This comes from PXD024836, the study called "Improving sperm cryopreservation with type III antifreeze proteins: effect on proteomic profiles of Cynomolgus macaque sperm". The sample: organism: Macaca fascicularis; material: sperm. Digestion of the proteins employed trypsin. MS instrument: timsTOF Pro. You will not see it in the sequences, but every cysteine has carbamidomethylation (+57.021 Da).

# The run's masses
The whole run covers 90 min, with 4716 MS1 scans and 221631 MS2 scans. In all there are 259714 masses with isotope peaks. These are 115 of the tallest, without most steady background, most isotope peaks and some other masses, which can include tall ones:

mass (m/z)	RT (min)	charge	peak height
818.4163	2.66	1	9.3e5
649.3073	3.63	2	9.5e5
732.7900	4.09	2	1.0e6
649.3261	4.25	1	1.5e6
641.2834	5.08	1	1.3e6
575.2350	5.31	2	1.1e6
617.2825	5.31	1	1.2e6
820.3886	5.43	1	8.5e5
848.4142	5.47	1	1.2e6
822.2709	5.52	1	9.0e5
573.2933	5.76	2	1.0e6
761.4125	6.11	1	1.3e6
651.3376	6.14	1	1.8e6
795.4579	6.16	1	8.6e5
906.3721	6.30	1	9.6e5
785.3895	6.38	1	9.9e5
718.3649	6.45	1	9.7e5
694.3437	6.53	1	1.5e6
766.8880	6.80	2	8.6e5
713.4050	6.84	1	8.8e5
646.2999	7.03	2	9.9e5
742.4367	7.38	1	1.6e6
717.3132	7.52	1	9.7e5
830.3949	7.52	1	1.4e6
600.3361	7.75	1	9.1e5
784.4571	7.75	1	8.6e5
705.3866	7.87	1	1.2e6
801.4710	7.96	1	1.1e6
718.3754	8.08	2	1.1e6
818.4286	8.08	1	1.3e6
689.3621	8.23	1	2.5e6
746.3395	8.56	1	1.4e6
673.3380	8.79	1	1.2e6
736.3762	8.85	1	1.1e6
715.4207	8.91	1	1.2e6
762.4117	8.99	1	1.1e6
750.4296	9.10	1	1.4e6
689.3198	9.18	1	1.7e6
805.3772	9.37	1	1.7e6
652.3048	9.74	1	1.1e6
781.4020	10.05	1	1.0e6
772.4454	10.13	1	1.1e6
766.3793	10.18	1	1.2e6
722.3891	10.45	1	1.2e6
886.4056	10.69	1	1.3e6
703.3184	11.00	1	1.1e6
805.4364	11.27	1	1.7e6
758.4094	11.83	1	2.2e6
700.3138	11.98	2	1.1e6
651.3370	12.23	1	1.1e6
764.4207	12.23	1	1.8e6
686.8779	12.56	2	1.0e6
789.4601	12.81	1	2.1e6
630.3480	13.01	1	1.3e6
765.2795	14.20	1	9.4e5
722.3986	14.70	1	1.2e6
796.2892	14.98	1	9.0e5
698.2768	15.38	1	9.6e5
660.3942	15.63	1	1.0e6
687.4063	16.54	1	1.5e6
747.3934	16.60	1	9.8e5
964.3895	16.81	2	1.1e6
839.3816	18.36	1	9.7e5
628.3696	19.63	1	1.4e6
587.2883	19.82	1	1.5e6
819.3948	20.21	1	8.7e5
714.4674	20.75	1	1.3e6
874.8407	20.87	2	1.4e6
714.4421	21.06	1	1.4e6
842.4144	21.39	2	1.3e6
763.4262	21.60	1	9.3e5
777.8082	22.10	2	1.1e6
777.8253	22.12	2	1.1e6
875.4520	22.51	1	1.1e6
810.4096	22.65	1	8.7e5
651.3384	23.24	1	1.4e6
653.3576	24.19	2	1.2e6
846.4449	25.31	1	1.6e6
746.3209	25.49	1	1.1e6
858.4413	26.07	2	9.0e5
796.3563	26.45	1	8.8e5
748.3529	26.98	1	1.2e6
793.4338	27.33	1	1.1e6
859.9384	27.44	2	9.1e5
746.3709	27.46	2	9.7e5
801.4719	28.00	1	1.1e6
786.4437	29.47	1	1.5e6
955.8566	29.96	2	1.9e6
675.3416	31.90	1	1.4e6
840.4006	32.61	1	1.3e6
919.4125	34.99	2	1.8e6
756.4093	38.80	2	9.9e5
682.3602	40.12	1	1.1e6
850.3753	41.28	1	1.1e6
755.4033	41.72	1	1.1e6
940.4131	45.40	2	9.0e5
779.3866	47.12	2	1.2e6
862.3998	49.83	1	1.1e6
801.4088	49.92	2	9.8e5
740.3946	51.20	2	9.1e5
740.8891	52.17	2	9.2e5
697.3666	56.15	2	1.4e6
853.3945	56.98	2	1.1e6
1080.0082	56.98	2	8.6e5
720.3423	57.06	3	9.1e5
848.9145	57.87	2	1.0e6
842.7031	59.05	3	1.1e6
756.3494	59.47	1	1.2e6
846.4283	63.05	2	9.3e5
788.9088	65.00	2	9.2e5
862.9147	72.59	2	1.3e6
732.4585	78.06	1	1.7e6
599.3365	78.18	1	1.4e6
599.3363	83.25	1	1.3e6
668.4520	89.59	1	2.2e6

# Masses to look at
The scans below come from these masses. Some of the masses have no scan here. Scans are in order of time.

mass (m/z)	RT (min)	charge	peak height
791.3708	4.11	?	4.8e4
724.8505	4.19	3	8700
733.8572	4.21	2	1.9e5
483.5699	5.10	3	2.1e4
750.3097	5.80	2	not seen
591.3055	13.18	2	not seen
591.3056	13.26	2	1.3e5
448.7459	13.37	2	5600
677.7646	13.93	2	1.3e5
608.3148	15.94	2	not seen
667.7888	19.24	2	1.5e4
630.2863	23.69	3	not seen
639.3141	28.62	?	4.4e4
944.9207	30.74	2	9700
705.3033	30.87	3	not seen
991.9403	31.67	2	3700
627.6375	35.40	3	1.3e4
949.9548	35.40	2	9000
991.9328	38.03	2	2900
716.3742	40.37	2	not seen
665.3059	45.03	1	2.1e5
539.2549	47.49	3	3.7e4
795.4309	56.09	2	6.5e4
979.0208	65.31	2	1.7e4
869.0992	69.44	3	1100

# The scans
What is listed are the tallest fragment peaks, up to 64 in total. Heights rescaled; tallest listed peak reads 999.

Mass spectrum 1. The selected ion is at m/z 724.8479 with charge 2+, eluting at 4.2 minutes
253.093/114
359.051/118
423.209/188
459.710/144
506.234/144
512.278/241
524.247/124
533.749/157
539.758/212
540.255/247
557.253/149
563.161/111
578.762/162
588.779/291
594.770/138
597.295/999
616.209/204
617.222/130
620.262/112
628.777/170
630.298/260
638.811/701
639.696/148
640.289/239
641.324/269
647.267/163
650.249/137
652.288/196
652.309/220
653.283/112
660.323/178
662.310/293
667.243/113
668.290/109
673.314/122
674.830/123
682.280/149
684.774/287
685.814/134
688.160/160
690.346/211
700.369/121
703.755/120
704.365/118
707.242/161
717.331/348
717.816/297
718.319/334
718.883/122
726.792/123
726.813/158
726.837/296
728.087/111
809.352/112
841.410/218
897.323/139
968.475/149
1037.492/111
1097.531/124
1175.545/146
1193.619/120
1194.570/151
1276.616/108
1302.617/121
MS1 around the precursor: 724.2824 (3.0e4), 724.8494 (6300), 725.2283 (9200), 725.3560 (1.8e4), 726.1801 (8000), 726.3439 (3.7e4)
Ions assigned:
- 512.278: y4
- 539.758: y9-H2O²⁺
- 540.255: y9-NH3²⁺
- 578.762: b11-NH3²⁺
- 588.779: y10-NH3²⁺
- 597.295: y10²⁺
- 630.298: y11-NH3²⁺
- 638.811: y11²⁺
- 641.324: y5
- 662.310: b7-H2O
- 968.475: y8
- 1276.616: y11
- 1302.617: b12
Top candidate: TAT(-18.01)PQQAQEVHEK
Confidence: high
Close rivals: nothing close

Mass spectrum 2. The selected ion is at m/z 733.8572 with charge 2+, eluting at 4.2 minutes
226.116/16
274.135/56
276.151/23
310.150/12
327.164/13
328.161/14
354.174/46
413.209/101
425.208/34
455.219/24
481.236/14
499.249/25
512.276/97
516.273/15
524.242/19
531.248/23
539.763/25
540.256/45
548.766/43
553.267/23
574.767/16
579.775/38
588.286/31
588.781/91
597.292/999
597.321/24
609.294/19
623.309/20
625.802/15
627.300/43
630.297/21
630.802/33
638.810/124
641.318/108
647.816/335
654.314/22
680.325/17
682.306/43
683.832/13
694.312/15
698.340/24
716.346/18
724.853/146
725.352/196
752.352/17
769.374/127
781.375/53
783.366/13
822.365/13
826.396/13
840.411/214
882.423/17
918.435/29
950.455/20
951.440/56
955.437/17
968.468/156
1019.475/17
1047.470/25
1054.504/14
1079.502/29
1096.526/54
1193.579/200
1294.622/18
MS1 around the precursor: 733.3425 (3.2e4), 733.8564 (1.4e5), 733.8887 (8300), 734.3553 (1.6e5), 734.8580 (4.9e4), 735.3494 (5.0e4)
Relative to scan 1, the neutral mass is about 18.02 Da heavier. The peaks in common include scan 1's y4, y5, y8 and y10²⁺. Shifted by that mass, divided by the ion's charge: that scan's y11 to 1294.622, y11²⁺ to 647.816.
Ions assigned:
- 226.116: internal PQ
- 274.135: b3
- 276.151: y2
- 327.164: internal TPQ
- 354.174: internal PQQ
- 413.209: y3
- 425.208: internal PQQA
- 455.219: internal TPQQ
- 481.236: b5-H2O
- 499.249: b5
- 512.276: y4
- 539.763: y9-H2O²⁺
- 540.256: y9-NH3²⁺
- 548.766: y9²⁺
- 553.267: internal PQQAQ
- 588.286: y10-H2O²⁺
- 588.781: y10-NH3²⁺
- 597.292: y10²⁺
- 609.294: b6-H2O
- 623.309: y5-H2O
- 627.300: b6
- 638.810: y11-H2O²⁺
- 641.318: y5
- 647.816: y11²⁺
- 680.325: b7-H2O
- 682.306: internal PQQAQE
- 698.340: b7
- 724.853: precursor-H2O²⁺
- 725.352: precursor-H2O²⁺ iso1
- 752.352: y6-NH3
- 769.374: y6
- 826.396: b8
- 840.411: y7
- 950.455: y8-H2O
- 951.440: y8-NH3
- 955.437: b9
- 968.468: y8
- 1054.504: b10
- 1079.502: y9-NH3
- 1096.526: y9
- 1193.579: y10
- 1294.622: y11
Top candidate: TATPQQAQEVHEK
Confidence: very high
Close rivals: nothing close

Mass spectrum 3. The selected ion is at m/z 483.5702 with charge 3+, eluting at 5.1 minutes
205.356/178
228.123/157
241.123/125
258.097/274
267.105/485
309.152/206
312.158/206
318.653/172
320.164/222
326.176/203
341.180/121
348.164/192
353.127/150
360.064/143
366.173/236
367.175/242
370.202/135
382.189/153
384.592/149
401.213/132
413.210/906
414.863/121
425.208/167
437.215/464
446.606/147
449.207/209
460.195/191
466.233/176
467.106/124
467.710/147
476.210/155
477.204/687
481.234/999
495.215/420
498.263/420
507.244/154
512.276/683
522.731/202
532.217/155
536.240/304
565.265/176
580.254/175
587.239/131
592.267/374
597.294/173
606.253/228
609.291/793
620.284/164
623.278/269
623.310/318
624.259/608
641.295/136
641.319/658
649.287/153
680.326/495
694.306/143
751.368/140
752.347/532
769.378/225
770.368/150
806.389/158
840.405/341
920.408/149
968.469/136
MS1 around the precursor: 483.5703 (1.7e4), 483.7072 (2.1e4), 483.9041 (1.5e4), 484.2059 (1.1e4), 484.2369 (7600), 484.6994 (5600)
Ions assigned:
- 267.105: internal HE
- 312.158: y5-H2O²⁺
- 348.164: internal EVH-H2O
- 366.173: internal EVH
- 413.210: y3
- 425.208: internal PQQA
- 481.234: b5
- 495.215: internal EVHE
- 512.276: y4
- 592.267: b6-NH3
- 597.294: y10²⁺
- 609.291: b6
- 623.310: y5-H2O
- 641.319: y5
- 680.326: b7
- 751.368: y6-H2O
- 752.347: y6-NH3
- 769.378: y6
- 840.405: y7
- 920.408: b9-NH3
- 968.469: y8
Top candidate: T(-18.01)ATPQQAQEVHEK
Confidence: low
Close rivals: TAT(-18.01)PQQAQEVHEK, low
These differ only in where the modification sits.

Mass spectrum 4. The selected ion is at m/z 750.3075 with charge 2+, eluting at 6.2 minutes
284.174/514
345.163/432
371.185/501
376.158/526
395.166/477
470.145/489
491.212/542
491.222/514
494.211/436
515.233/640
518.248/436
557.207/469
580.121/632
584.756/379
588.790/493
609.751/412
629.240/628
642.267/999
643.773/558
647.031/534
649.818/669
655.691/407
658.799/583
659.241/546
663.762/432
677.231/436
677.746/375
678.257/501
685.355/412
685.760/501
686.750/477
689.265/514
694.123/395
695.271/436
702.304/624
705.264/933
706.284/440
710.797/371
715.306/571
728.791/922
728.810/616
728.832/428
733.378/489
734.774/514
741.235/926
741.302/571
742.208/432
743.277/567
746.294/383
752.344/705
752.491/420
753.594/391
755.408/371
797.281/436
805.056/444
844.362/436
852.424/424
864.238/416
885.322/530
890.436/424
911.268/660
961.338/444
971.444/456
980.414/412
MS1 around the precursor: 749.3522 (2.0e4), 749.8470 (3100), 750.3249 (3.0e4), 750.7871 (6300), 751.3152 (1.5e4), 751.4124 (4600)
Ions assigned:
- 284.174: y2
- 515.233: y4
- 584.756: y10²⁺
- 642.267: y11²⁺
- 715.306: y6
- 741.302: precursor-H2O²⁺
- 980.414: y8
Top candidate: TDDTSHQEAACHK
Confidence: low
Close rivals: nothing close

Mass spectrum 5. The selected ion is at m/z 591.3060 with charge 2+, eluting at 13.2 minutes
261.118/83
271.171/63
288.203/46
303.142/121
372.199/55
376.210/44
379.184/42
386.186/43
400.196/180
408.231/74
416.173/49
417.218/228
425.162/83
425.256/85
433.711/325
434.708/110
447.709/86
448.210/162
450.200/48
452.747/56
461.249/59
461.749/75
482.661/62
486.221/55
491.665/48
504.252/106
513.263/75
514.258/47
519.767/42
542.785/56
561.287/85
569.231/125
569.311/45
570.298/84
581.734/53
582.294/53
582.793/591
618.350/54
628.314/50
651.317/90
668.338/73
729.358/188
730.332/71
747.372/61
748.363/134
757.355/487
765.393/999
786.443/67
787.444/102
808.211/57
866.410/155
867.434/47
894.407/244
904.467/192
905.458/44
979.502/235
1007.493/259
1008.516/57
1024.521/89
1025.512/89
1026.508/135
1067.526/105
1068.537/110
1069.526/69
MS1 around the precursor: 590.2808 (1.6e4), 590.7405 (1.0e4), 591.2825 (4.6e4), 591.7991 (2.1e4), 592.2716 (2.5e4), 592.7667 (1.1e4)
Ions assigned:
- 261.118: b2
- 271.171: y2-NH3
- 288.203: y2
- 379.184: b6²⁺
- 400.196: b3-NH3
- 408.231: y3-NH3
- 417.218: b3
- 425.256: y3
- 447.709: b7²⁺
- 461.249: y7²⁺
- 504.252: b8²⁺
- 542.785: y8²⁺
- 582.294: precursor-H2O²⁺
- 582.793: precursor-NH3²⁺
- 628.314: b5
- 651.317: y5-NH3
- 668.338: y5
- 729.358: a6
- 747.372: y6-H2O
- 748.363: y6-NH3
- 757.355: b6
- 765.393: y6
- 894.407: b7
- 904.467: y7-NH3
- 979.502: a8
- 1007.493: b8
- 1067.526: y8-NH3
- 1068.537: y8-NH3 iso1
Top candidate: PYRPNEHLR
Confidence: very high
Close rivals: nothing close

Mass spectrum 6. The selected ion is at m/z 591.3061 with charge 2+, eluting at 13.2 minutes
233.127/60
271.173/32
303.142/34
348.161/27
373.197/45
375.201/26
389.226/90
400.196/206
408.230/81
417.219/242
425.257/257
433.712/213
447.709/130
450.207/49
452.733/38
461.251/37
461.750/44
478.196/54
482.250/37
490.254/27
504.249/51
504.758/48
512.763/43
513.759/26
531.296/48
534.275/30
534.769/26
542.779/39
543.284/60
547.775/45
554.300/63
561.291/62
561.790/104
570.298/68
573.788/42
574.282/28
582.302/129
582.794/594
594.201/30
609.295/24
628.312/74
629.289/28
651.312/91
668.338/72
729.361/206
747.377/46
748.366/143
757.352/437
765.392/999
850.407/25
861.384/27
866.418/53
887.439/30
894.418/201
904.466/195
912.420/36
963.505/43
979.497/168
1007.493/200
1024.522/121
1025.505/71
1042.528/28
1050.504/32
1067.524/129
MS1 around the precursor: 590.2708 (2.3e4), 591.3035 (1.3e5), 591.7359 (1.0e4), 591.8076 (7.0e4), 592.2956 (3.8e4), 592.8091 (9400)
The same precursor as scan 5 and at about the same time. Shared peaks include that scan's b7²⁺, b8, b8²⁺, y3, y5, y6, y7²⁺ and y8²⁺.
Ions assigned:
- 233.127: a2
- 271.173: y2-NH3
- 389.226: a3
- 400.196: b3-NH3
- 408.230: y3-NH3
- 417.219: b3
- 425.257: y3
- 447.709: b7²⁺
- 452.733: y7-NH3²⁺
- 461.251: y7²⁺
- 478.196: internal PNEH
- 504.249: b8²⁺
- 542.779: y8²⁺
- 554.300: y4
- 582.302: precursor-H2O²⁺
- 582.794: precursor-NH3²⁺
- 628.312: b5
- 651.312: y5-NH3
- 668.338: y5
- 729.361: a6
- 747.377: y6-H2O
- 748.366: y6-NH3
- 757.352: b6
- 765.392: y6
- 866.418: a7
- 894.418: b7
- 904.466: y7-NH3
- 979.497: a8
- 1007.493: b8
- 1067.524: y8-NH3
Top candidate: PYRPNEHLR
Confidence: very high
Close rivals: nothing close

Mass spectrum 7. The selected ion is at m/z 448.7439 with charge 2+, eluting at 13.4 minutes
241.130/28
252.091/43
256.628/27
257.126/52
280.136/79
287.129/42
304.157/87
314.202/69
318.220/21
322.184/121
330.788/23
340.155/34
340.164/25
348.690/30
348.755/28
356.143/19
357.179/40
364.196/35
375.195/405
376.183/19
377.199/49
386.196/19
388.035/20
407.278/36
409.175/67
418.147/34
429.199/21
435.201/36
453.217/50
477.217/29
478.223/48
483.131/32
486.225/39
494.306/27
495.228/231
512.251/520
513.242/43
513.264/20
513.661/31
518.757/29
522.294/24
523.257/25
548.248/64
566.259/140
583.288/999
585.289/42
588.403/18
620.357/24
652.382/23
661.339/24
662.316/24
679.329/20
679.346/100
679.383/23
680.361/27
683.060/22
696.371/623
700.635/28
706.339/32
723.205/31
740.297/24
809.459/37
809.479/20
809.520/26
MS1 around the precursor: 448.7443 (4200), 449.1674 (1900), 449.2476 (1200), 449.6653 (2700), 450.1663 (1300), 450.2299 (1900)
Ions assigned:
- 256.628: y4²⁺
- 280.136: internal AHA
- 287.129: y2-NH3
- 304.157: y2
- 314.202: b3
- 322.184: internal LAH
- 348.690: y6²⁺
- 357.179: y3-H2O
- 375.195: y3
- 409.175: internal AHAE
- 494.306: a5
- 495.228: y4-NH3
- 512.251: y4
- 522.294: b5
- 566.259: y5-NH3
- 583.288: y5
- 679.346: y6-NH3
- 696.371: y6
- 809.459: y7
Top candidate: SLLAHAER
Confidence: very high
Close rivals: nothing close

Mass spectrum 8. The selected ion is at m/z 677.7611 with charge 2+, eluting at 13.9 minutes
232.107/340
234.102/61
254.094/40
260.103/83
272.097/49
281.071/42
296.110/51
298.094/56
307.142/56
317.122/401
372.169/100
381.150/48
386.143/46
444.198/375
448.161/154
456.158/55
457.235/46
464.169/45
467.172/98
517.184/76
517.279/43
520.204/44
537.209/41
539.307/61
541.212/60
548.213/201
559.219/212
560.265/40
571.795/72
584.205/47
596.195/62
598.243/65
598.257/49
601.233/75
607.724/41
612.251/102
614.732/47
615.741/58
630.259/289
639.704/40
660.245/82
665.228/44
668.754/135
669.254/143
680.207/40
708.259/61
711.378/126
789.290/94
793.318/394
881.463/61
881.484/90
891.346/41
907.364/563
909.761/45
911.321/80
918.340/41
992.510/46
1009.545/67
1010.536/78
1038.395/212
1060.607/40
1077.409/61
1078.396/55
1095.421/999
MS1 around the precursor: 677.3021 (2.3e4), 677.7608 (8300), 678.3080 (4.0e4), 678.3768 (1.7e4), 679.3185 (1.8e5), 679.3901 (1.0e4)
Ions assigned:
- 232.107: a2
- 260.103: b2
- 298.094: internal HC
- 307.142: y2
- 317.122: b3
- 444.198: y3
- 448.161: b4
- 464.169: internal NYAD
- 541.212: y4-H2O
- 548.213: y9²⁺
- 559.219: y4
- 596.195: b10-NH3²⁺
- 612.251: y5-H2O
- 630.259: y5
- 668.754: precursor-H2O²⁺
- 669.254: precursor-NH3²⁺
- 793.318: y6
- 907.364: y7
- 911.321: b8
- 1038.395: y8
- 1077.409: y9-H2O
- 1078.396: y9-NH3
- 1095.421: y9
Top candidate: CVGMNYADHCK
Confidence: very high
Close rivals: nothing close

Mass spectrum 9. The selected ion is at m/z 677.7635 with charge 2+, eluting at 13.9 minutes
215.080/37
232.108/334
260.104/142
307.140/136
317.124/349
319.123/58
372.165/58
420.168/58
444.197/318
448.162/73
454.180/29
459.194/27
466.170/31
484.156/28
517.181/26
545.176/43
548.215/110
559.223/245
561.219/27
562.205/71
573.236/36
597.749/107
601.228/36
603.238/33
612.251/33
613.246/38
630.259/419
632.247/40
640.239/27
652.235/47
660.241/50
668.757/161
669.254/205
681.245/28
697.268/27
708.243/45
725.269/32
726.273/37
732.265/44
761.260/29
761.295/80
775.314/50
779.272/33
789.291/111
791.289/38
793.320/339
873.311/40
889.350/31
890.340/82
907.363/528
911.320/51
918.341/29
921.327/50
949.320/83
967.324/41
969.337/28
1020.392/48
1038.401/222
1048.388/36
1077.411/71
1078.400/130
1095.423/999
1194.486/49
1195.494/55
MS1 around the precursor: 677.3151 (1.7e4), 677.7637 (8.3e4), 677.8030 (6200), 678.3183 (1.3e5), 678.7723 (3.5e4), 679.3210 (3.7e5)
Same precursor as scan 8 and at about the same time. The peaks in common include that scan's y3, y4, y5, y6, y7, y8, y9 and y9²⁺.
Ions assigned:
- 232.108: a2
- 260.104: b2
- 307.140: y2
- 317.124: b3
- 420.168: a4
- 444.197: y3
- 448.162: b4
- 454.180: y7²⁺
- 466.170: internal GMNY
- 484.156: internal ADHC
- 545.176: b5-NH3
- 548.215: y9²⁺
- 559.223: y4
- 562.205: b5
- 597.749: y10²⁺
- 612.251: y5-H2O
- 630.259: y5
- 668.757: precursor-H2O²⁺
- 669.254: precursor-NH3²⁺
- 697.268: a6
- 708.243: b6-NH3
- 725.269: b6
- 775.314: y6-H2O
- 779.272: b7-NH3
- 793.320: y6
- 889.350: y7-H2O
- 890.340: y7-NH3
- 907.363: y7
- 911.320: b8
- 1020.392: y8-H2O
- 1038.401: y8
- 1048.388: b9
- 1077.411: y9-H2O
- 1078.400: y9-NH3
- 1095.423: y9
- 1194.486: y10
- 1195.494: y10 iso1
Top candidate: CVGMNYADHCK
Confidence: very high
Close rivals: nothing close

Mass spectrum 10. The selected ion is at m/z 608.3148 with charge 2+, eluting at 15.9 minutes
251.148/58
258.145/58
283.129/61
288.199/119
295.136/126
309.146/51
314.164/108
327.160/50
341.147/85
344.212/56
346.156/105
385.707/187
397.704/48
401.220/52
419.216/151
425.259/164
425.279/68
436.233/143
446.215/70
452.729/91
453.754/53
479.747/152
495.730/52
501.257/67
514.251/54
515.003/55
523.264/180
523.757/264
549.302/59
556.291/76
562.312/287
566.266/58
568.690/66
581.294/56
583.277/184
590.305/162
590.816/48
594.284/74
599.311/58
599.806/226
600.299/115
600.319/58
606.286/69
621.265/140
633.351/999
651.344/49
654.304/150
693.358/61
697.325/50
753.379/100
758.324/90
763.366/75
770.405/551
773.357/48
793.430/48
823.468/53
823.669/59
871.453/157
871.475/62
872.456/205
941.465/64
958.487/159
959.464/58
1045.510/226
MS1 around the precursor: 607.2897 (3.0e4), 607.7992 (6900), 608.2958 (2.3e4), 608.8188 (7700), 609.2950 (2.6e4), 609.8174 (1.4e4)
Ions assigned:
- 251.148: internal HL
- 258.145: b3
- 288.199: y2
- 327.160: b4-H2O
- 346.156: internal HAH
- 385.707: y6²⁺
- 425.259: y3
- 436.233: y7²⁺
- 446.215: b5
- 479.747: y8²⁺
- 514.251: y9-H2O²⁺
- 523.264: y9²⁺
- 562.312: y4
- 583.277: b6
- 599.311: precursor-H2O²⁺
- 599.806: precursor-NH3²⁺
- 633.351: y5
- 654.304: b7
- 753.379: y6-NH3
- 770.405: y6
- 773.357: b8-H2O
- 871.475: y7
- 941.465: y8-NH3
- 958.487: y8
- 1045.510: y9
Top candidate: GISSTHAHHLR
Confidence: very high
Close rivals: nothing close

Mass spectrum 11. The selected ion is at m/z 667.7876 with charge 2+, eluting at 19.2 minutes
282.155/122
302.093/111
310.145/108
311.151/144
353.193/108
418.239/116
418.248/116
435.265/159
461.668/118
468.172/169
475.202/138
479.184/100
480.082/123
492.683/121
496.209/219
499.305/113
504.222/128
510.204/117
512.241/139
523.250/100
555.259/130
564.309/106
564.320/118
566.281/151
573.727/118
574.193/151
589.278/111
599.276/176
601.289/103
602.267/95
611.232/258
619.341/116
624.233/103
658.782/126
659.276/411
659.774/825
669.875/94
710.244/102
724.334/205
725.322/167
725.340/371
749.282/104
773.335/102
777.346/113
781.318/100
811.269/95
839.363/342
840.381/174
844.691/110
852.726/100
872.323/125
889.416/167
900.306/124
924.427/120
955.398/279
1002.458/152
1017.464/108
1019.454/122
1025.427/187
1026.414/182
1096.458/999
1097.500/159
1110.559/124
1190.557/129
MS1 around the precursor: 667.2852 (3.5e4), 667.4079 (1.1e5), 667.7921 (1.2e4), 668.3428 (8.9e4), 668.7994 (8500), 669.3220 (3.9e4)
Ions assigned: no assignments
Top candidate: not identified

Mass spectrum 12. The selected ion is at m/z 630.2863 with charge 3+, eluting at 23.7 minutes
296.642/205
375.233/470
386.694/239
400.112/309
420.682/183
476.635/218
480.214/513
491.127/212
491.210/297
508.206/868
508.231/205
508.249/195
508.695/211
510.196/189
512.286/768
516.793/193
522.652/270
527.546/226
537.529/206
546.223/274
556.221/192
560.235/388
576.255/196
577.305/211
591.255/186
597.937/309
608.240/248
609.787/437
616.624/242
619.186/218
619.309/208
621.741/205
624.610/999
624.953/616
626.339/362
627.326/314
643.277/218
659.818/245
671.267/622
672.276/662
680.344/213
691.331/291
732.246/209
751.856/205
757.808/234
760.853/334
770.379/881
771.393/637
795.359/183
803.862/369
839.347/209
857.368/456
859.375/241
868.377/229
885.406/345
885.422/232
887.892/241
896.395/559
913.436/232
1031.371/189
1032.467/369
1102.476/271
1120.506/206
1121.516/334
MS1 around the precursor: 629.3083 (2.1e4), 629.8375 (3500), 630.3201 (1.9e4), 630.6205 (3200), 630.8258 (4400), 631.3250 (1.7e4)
Ions assigned:
- 375.233: y3
- 480.214: a5
- 508.206: b5
- 508.231: y9-NH3²⁺
- 512.286: y4
- 560.235: b10²⁺
- 609.787: y11²⁺
- 624.610: precursor-NH3³⁺
- 626.339: y5
- 643.277: a6
- 671.267: b6
- 691.331: y12²⁺
- 757.808: b14²⁺
- 770.379: y7
- 839.347: b8-H2O
- 857.368: b8
- 859.375: y15-NH3²⁺
- 868.377: y8-NH3
- 885.422: y8
- 887.892: y16-NH3²⁺
- 896.395: y16²⁺
- 1032.467: y9
- 1102.476: y10-NH3
Top candidate: PGESHYVSFDGSNHSIR
Confidence: very high
Close rivals: nothing close

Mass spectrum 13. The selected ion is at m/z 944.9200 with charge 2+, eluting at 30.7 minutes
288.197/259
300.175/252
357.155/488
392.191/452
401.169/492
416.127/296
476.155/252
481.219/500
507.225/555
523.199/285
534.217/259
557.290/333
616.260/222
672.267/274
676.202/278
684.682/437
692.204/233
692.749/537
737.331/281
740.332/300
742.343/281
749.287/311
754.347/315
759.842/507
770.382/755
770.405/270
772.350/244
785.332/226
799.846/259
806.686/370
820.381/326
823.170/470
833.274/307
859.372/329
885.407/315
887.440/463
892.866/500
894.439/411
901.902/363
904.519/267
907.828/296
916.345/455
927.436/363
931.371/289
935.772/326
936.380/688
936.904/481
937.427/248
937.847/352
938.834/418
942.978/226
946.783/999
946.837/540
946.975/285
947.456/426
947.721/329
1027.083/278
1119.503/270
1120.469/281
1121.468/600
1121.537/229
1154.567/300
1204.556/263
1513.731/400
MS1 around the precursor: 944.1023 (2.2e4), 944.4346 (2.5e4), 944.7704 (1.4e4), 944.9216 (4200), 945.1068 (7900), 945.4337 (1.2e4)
Ions assigned:
- 288.197: y2
- 770.382: y7
- 859.372: y15-NH3²⁺
- 885.407: y8
- 1119.503: y10
Top candidate: PGESHYVSFDGSNHSIR
Confidence: low
Close rivals: nothing close

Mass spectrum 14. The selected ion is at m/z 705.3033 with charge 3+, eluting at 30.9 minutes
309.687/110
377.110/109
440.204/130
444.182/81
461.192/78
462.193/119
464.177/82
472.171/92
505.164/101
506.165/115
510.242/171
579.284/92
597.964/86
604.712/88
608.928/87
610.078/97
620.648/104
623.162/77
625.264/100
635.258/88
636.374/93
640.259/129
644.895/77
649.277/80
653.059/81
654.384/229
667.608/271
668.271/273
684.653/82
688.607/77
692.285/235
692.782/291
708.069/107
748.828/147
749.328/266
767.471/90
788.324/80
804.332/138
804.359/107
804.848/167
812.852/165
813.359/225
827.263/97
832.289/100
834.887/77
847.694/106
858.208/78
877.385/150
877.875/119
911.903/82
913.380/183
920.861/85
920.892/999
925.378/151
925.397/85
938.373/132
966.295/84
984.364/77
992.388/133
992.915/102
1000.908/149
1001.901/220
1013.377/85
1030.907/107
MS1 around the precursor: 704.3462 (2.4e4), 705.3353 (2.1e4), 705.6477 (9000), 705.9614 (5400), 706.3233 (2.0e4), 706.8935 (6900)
Ions assigned:
- 377.110: internal CSE
- 505.164: internal CSEQ
- 510.242: y4
- 625.264: y5
- 640.259: y10-NH3²⁺
- 667.608: y16³⁺
- 692.285: y11²⁺
- 692.782: y11²⁺ iso1
- 748.828: y12²⁺
- 788.324: y6
- 804.359: y13-NH3²⁺
- 812.852: y13²⁺
- 813.359: y13²⁺ iso1
- 877.385: y14²⁺
- 911.903: y15-H2O²⁺
- 920.892: y15²⁺
- 925.397: y7
- 992.388: y16-NH3²⁺
- 1000.908: y16²⁺
Top candidate: LCSEQLSQQDHYDFGMR
Confidence: very high
Close rivals: nothing close

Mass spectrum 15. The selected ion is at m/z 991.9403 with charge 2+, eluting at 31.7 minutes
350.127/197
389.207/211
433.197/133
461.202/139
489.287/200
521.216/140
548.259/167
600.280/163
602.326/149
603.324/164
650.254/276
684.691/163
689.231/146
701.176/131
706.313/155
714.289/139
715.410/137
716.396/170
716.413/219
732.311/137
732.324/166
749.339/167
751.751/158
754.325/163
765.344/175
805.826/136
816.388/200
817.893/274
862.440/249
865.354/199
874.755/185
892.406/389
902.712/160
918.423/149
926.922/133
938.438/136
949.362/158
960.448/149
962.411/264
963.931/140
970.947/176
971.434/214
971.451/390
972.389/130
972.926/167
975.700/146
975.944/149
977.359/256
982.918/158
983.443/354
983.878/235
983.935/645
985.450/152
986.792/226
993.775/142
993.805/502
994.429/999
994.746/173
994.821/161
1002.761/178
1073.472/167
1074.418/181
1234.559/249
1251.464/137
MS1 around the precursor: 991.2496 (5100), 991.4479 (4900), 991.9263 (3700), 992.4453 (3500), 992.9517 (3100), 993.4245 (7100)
Ions assigned:
- 350.127: b3
- 389.207: y3
- 521.216: b4
- 602.326: y5
- 650.254: b5
- 715.410: y6
- 732.311: b6-NH3
- 749.339: b6
- 862.440: y7
- 983.443: precursor-NH3²⁺
- 1234.559: y10
- 1251.464: b10-NH3
Top candidate: MSMK(+43.01)EVDEQM(+15.99)LNVQNK
Confidence: high
Close rivals: nothing close

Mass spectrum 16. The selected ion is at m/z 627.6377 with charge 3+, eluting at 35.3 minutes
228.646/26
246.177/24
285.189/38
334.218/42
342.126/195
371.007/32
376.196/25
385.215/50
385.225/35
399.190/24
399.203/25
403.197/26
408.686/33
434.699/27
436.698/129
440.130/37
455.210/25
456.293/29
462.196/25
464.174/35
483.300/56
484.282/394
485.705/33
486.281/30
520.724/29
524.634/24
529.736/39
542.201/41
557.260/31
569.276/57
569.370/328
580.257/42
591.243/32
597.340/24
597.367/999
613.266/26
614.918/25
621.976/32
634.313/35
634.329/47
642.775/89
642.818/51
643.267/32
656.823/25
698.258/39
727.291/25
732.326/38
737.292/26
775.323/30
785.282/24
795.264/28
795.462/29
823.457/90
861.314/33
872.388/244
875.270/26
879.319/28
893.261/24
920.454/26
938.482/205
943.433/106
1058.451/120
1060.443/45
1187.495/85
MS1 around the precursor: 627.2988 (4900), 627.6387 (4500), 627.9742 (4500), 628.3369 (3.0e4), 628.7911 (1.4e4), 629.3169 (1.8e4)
Ions assigned:
- 246.177: y2
- 342.126: internal PED
- 385.215: b3
- 436.698: y7²⁺
- 455.210: internal LPED
- 484.282: b4
- 520.724: y9-H2O²⁺
- 529.736: y9²⁺
- 569.276: y4
- 569.370: a5
- 597.367: b5
- 642.775: y11²⁺
- 656.823: b12²⁺
- 732.326: y5
- 795.462: a7
- 823.457: b7
- 872.388: y7
- 938.482: b8
- 943.433: y8
- 1058.451: y9
- 1187.495: y10
Top candidate: IRDVLPEDAGT(-18.01)YYCVK
Confidence: high
Close rivals: nothing close

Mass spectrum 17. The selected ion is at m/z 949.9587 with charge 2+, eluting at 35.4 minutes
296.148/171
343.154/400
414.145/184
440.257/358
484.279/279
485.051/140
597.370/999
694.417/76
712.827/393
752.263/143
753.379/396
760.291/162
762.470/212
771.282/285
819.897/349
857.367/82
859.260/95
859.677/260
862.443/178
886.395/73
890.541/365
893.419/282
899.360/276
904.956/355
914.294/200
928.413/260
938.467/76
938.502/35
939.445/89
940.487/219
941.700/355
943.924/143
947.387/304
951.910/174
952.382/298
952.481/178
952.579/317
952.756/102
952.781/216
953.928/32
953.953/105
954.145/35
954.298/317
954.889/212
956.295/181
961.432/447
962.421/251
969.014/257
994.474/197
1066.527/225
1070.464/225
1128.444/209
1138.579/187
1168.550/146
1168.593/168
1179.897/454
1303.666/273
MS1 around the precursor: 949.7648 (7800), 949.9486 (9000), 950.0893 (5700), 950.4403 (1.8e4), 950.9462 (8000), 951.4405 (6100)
Against scan 16, the neutral mass is about 18.01 Da heavier. The peaks in common include scan 16's b4, b5 and b8. Shifted by that mass: that scan's y8 to 961.432.
Ions assigned:
- 484.279: b4
- 597.370: b5
- 694.417: b6
- 893.419: y15²⁺
- 938.502: b8
- 961.432: y8
- 1066.527: b10
Top candidate: IRDVLPEDAGTYYCVK
Confidence: high
Close rivals: nothing close

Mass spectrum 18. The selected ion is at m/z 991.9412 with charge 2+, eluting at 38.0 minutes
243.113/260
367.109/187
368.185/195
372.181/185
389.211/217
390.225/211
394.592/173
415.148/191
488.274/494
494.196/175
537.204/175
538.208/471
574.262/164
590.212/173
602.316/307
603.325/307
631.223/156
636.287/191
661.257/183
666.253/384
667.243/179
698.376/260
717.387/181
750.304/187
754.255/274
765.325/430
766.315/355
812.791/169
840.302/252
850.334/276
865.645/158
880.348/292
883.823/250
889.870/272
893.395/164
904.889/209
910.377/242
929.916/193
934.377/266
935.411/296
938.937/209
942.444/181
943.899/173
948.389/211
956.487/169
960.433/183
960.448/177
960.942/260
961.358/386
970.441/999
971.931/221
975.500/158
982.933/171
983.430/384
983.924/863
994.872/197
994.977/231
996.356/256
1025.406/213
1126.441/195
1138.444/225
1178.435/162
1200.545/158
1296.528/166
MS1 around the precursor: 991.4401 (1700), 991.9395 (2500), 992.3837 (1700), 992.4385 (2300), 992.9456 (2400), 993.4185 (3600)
Ions assigned:
- 372.181: y3-NH3
- 389.211: y3
- 488.274: y4
- 537.204: b4
- 602.316: y5
- 666.253: b5
- 698.376: y6-NH3
- 765.325: b6
- 880.348: b7
- 910.377: b15-NH3²⁺
- 982.933: precursor-H2O²⁺
- 983.430: precursor-NH3²⁺
- 983.924: precursor-NH3²⁺ iso1
- 1200.545: y10-H2O
Top candidate: M(+15.99)SMK(+43.01)EVDEQMLNVQNK
Confidence: very low
Close rivals: (+43.01)-MSM(+15.99)KEVDEQMLNVQNK, very low; (+43.01)-M(+15.99)SMKEVDEQMLNVQNK, very low
These differ only in where the modification sits.

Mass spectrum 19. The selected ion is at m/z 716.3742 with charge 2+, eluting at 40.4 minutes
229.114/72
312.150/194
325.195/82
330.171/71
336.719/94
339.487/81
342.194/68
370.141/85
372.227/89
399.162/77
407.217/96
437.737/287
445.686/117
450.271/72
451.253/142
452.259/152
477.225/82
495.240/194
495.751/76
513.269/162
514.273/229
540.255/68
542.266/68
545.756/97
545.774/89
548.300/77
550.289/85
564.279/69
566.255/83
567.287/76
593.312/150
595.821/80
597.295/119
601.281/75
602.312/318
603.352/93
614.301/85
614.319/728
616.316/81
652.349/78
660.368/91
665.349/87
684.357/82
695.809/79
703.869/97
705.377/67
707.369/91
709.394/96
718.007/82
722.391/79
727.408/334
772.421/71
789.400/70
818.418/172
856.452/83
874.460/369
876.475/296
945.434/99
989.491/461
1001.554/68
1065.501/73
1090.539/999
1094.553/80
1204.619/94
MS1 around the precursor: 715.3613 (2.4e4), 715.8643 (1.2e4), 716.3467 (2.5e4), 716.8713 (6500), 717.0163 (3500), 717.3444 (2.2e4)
Ions assigned:
- 229.114: b2
- 342.194: b3
- 437.737: y7²⁺
- 477.225: internal ITDF
- 513.269: y4
- 540.255: b5-H2O
- 545.774: y9²⁺
- 593.312: y10-H2O²⁺
- 597.295: y5-NH3
- 602.312: y10²⁺
- 614.319: y5
- 707.369: precursor-H2O²⁺
- 709.394: y6-H2O
- 727.408: y6
- 818.418: b7
- 856.452: y7-H2O
- 874.460: y7
- 989.491: y8
- 1090.539: y9
Top candidate: EVITDFLTQTHK
Confidence: very high
Close rivals: nothing close

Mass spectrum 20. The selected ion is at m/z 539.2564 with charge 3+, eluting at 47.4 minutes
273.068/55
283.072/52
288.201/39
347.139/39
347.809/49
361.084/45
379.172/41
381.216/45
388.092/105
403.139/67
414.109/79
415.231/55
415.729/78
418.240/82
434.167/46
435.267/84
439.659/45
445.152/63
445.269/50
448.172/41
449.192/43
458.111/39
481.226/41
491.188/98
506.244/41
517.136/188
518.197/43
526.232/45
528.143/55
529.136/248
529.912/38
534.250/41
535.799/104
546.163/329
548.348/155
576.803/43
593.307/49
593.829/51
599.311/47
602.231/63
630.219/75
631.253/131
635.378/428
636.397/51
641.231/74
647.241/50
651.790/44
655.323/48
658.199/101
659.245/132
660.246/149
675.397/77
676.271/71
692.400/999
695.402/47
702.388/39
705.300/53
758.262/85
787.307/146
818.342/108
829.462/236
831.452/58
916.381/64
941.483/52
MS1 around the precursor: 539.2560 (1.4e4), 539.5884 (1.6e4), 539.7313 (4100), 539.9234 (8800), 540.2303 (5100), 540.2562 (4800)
Ions assigned:
- 288.201: y2
- 418.240: y3-NH3
- 435.267: y3
- 548.348: y4
- 635.378: y5
- 655.323: y11-NH3²⁺
- 660.246: b5
Top candidate: CEPLCSAYSLFLR
Confidence: high
Close rivals: nothing close

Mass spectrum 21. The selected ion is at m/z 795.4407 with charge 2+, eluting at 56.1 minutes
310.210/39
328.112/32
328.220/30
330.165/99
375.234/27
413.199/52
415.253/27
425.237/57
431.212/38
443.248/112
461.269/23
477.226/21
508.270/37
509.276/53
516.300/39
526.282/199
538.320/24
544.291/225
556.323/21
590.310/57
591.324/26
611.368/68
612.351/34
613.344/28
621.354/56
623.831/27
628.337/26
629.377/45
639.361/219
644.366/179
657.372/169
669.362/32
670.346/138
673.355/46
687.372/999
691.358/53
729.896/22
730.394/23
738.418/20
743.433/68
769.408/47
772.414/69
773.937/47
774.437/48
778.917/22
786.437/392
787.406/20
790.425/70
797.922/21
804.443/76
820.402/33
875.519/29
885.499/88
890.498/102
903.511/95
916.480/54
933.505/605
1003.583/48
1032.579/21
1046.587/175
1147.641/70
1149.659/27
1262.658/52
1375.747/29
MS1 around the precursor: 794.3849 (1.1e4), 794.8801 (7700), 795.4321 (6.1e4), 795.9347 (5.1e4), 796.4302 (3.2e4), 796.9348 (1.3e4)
Ions assigned:
- 310.210: b3-H2O
- 328.220: b3
- 330.165: internal TLD
- 375.234: y3
- 415.253: a4
- 425.237: b4-H2O
- 431.212: internal TLDT
- 443.248: b4
- 461.269: internal TIFV
- 477.226: internal DTIF
- 516.300: a5
- 526.282: b5-H2O
- 544.291: b5
- 629.377: a6
- 639.361: b6-H2O
- 657.372: b6
- 669.362: y6-H2O
- 670.346: y6-NH3
- 687.372: y6
- 729.896: y13-H2O²⁺
- 730.394: y13-NH3²⁺
- 769.408: y7-NH3
- 786.437: y7
- 804.443: b7
- 875.519: a8
- 885.499: b8-H2O
- 903.511: b8
- 916.480: y8-NH3
- 933.505: y8
- 1046.587: y9
- 1147.641: y10
- 1262.658: y11
- 1375.747: y12
Top candidate: LTLDTIFVPNTGK(+43.01)K
Confidence: high
Close rivals: nothing close

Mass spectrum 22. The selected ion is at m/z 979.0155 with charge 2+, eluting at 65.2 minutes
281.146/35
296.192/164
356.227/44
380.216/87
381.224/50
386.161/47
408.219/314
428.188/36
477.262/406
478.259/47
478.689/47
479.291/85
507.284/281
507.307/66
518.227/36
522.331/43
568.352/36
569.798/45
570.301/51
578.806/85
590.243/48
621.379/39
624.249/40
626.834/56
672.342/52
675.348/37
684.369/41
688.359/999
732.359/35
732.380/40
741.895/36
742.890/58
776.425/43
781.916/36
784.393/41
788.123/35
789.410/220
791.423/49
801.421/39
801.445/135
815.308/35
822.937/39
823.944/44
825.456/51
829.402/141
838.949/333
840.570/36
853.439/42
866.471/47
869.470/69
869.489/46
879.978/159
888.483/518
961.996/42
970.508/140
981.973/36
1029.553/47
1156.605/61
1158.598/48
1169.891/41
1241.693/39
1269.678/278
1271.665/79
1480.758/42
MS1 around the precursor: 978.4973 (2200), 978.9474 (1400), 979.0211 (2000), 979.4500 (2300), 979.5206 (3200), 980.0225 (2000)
Ions assigned:
- 281.146: y2
- 296.192: internal PVV
- 380.216: y3
- 408.219: internal PNPV
- 477.262: y4
- 507.284: internal PNPVV
- 569.798: b10-H2O²⁺
- 570.301: b10-NH3²⁺
- 578.806: b10²⁺
- 626.834: b11-NH3²⁺
- 675.348: b12-NH3²⁺
- 688.359: y6
- 732.380: b13-NH3²⁺
- 789.410: b14²⁺
- 801.445: y7
- 838.949: b15²⁺
- 869.489: b8
- 879.978: b16-NH3²⁺
- 888.483: b16²⁺
- 970.508: precursor-NH3²⁺
- 1156.605: b10
- 1241.693: a11
- 1269.678: b11
- 1480.758: b13
Top candidate: RTPVLSSQTWLPNPVVY
Confidence: high
Close rivals: nothing close

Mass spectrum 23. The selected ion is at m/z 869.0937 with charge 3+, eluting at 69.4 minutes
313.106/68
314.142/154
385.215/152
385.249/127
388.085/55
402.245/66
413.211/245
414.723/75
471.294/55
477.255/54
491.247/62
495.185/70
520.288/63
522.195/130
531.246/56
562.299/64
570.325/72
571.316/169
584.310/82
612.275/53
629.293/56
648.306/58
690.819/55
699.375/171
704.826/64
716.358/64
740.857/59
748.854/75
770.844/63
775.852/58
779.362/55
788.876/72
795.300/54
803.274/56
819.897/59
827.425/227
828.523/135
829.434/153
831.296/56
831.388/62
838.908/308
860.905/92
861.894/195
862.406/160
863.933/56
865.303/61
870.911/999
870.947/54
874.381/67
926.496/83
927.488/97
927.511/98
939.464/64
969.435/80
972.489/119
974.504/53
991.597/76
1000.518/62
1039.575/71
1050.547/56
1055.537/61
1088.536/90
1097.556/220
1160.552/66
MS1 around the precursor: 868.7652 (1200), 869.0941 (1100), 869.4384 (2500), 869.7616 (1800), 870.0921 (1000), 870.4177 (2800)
Ions assigned:
- 413.211: b4
- 716.358: y6
- 862.406: y7-NH3
- 863.933: b16²⁺
- 972.489: b9
- 1088.536: y19-NH3²⁺
Top candidate: SDPLMAMLLKLQEAANYIESPDR
Confidence: low
Close rivals: nothing close

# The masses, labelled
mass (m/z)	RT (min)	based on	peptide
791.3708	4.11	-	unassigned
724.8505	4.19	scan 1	TAT(-18.01)PQQAQEVHEK
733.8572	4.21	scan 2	TATPQQAQEVHEK
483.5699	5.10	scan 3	T(-18.01)ATPQQAQEVHEK (site uncertain)
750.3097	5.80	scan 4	TDDTSHQEAACHK (uncertain)
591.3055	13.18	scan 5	PYRPNEHLR
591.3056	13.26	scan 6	PYRPNEHLR
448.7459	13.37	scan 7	SLLAHAER
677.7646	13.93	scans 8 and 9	CVGMNYADHCK
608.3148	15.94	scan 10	GISSTHAHHLR
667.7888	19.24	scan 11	unassigned
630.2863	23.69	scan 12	PGESHYVSFDGSNHSIR
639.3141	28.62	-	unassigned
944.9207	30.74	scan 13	PGESHYVSFDGSNHSIR (uncertain)
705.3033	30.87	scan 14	LCSEQLSQQDHYDFGMR
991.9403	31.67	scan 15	MSMK(+43.01)EVDEQM(+15.99)LNVQNK
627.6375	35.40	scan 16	IRDVLPEDAGT(-18.01)YYCVK
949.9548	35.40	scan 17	IRDVLPEDAGTYYCVK
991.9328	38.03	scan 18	M(+15.99)SMK(+43.01)EVDEQMLNVQNK (only a guess)
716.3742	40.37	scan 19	EVITDFLTQTHK
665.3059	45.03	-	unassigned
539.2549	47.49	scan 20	CEPLCSAYSLFLR
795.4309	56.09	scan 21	LTLDTIFVPNTGK(+43.01)K
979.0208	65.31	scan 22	RTPVLSSQTWLPNPVVY
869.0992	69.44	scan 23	SDPLMAMLLKLQEAANYIESPDR (only a guess)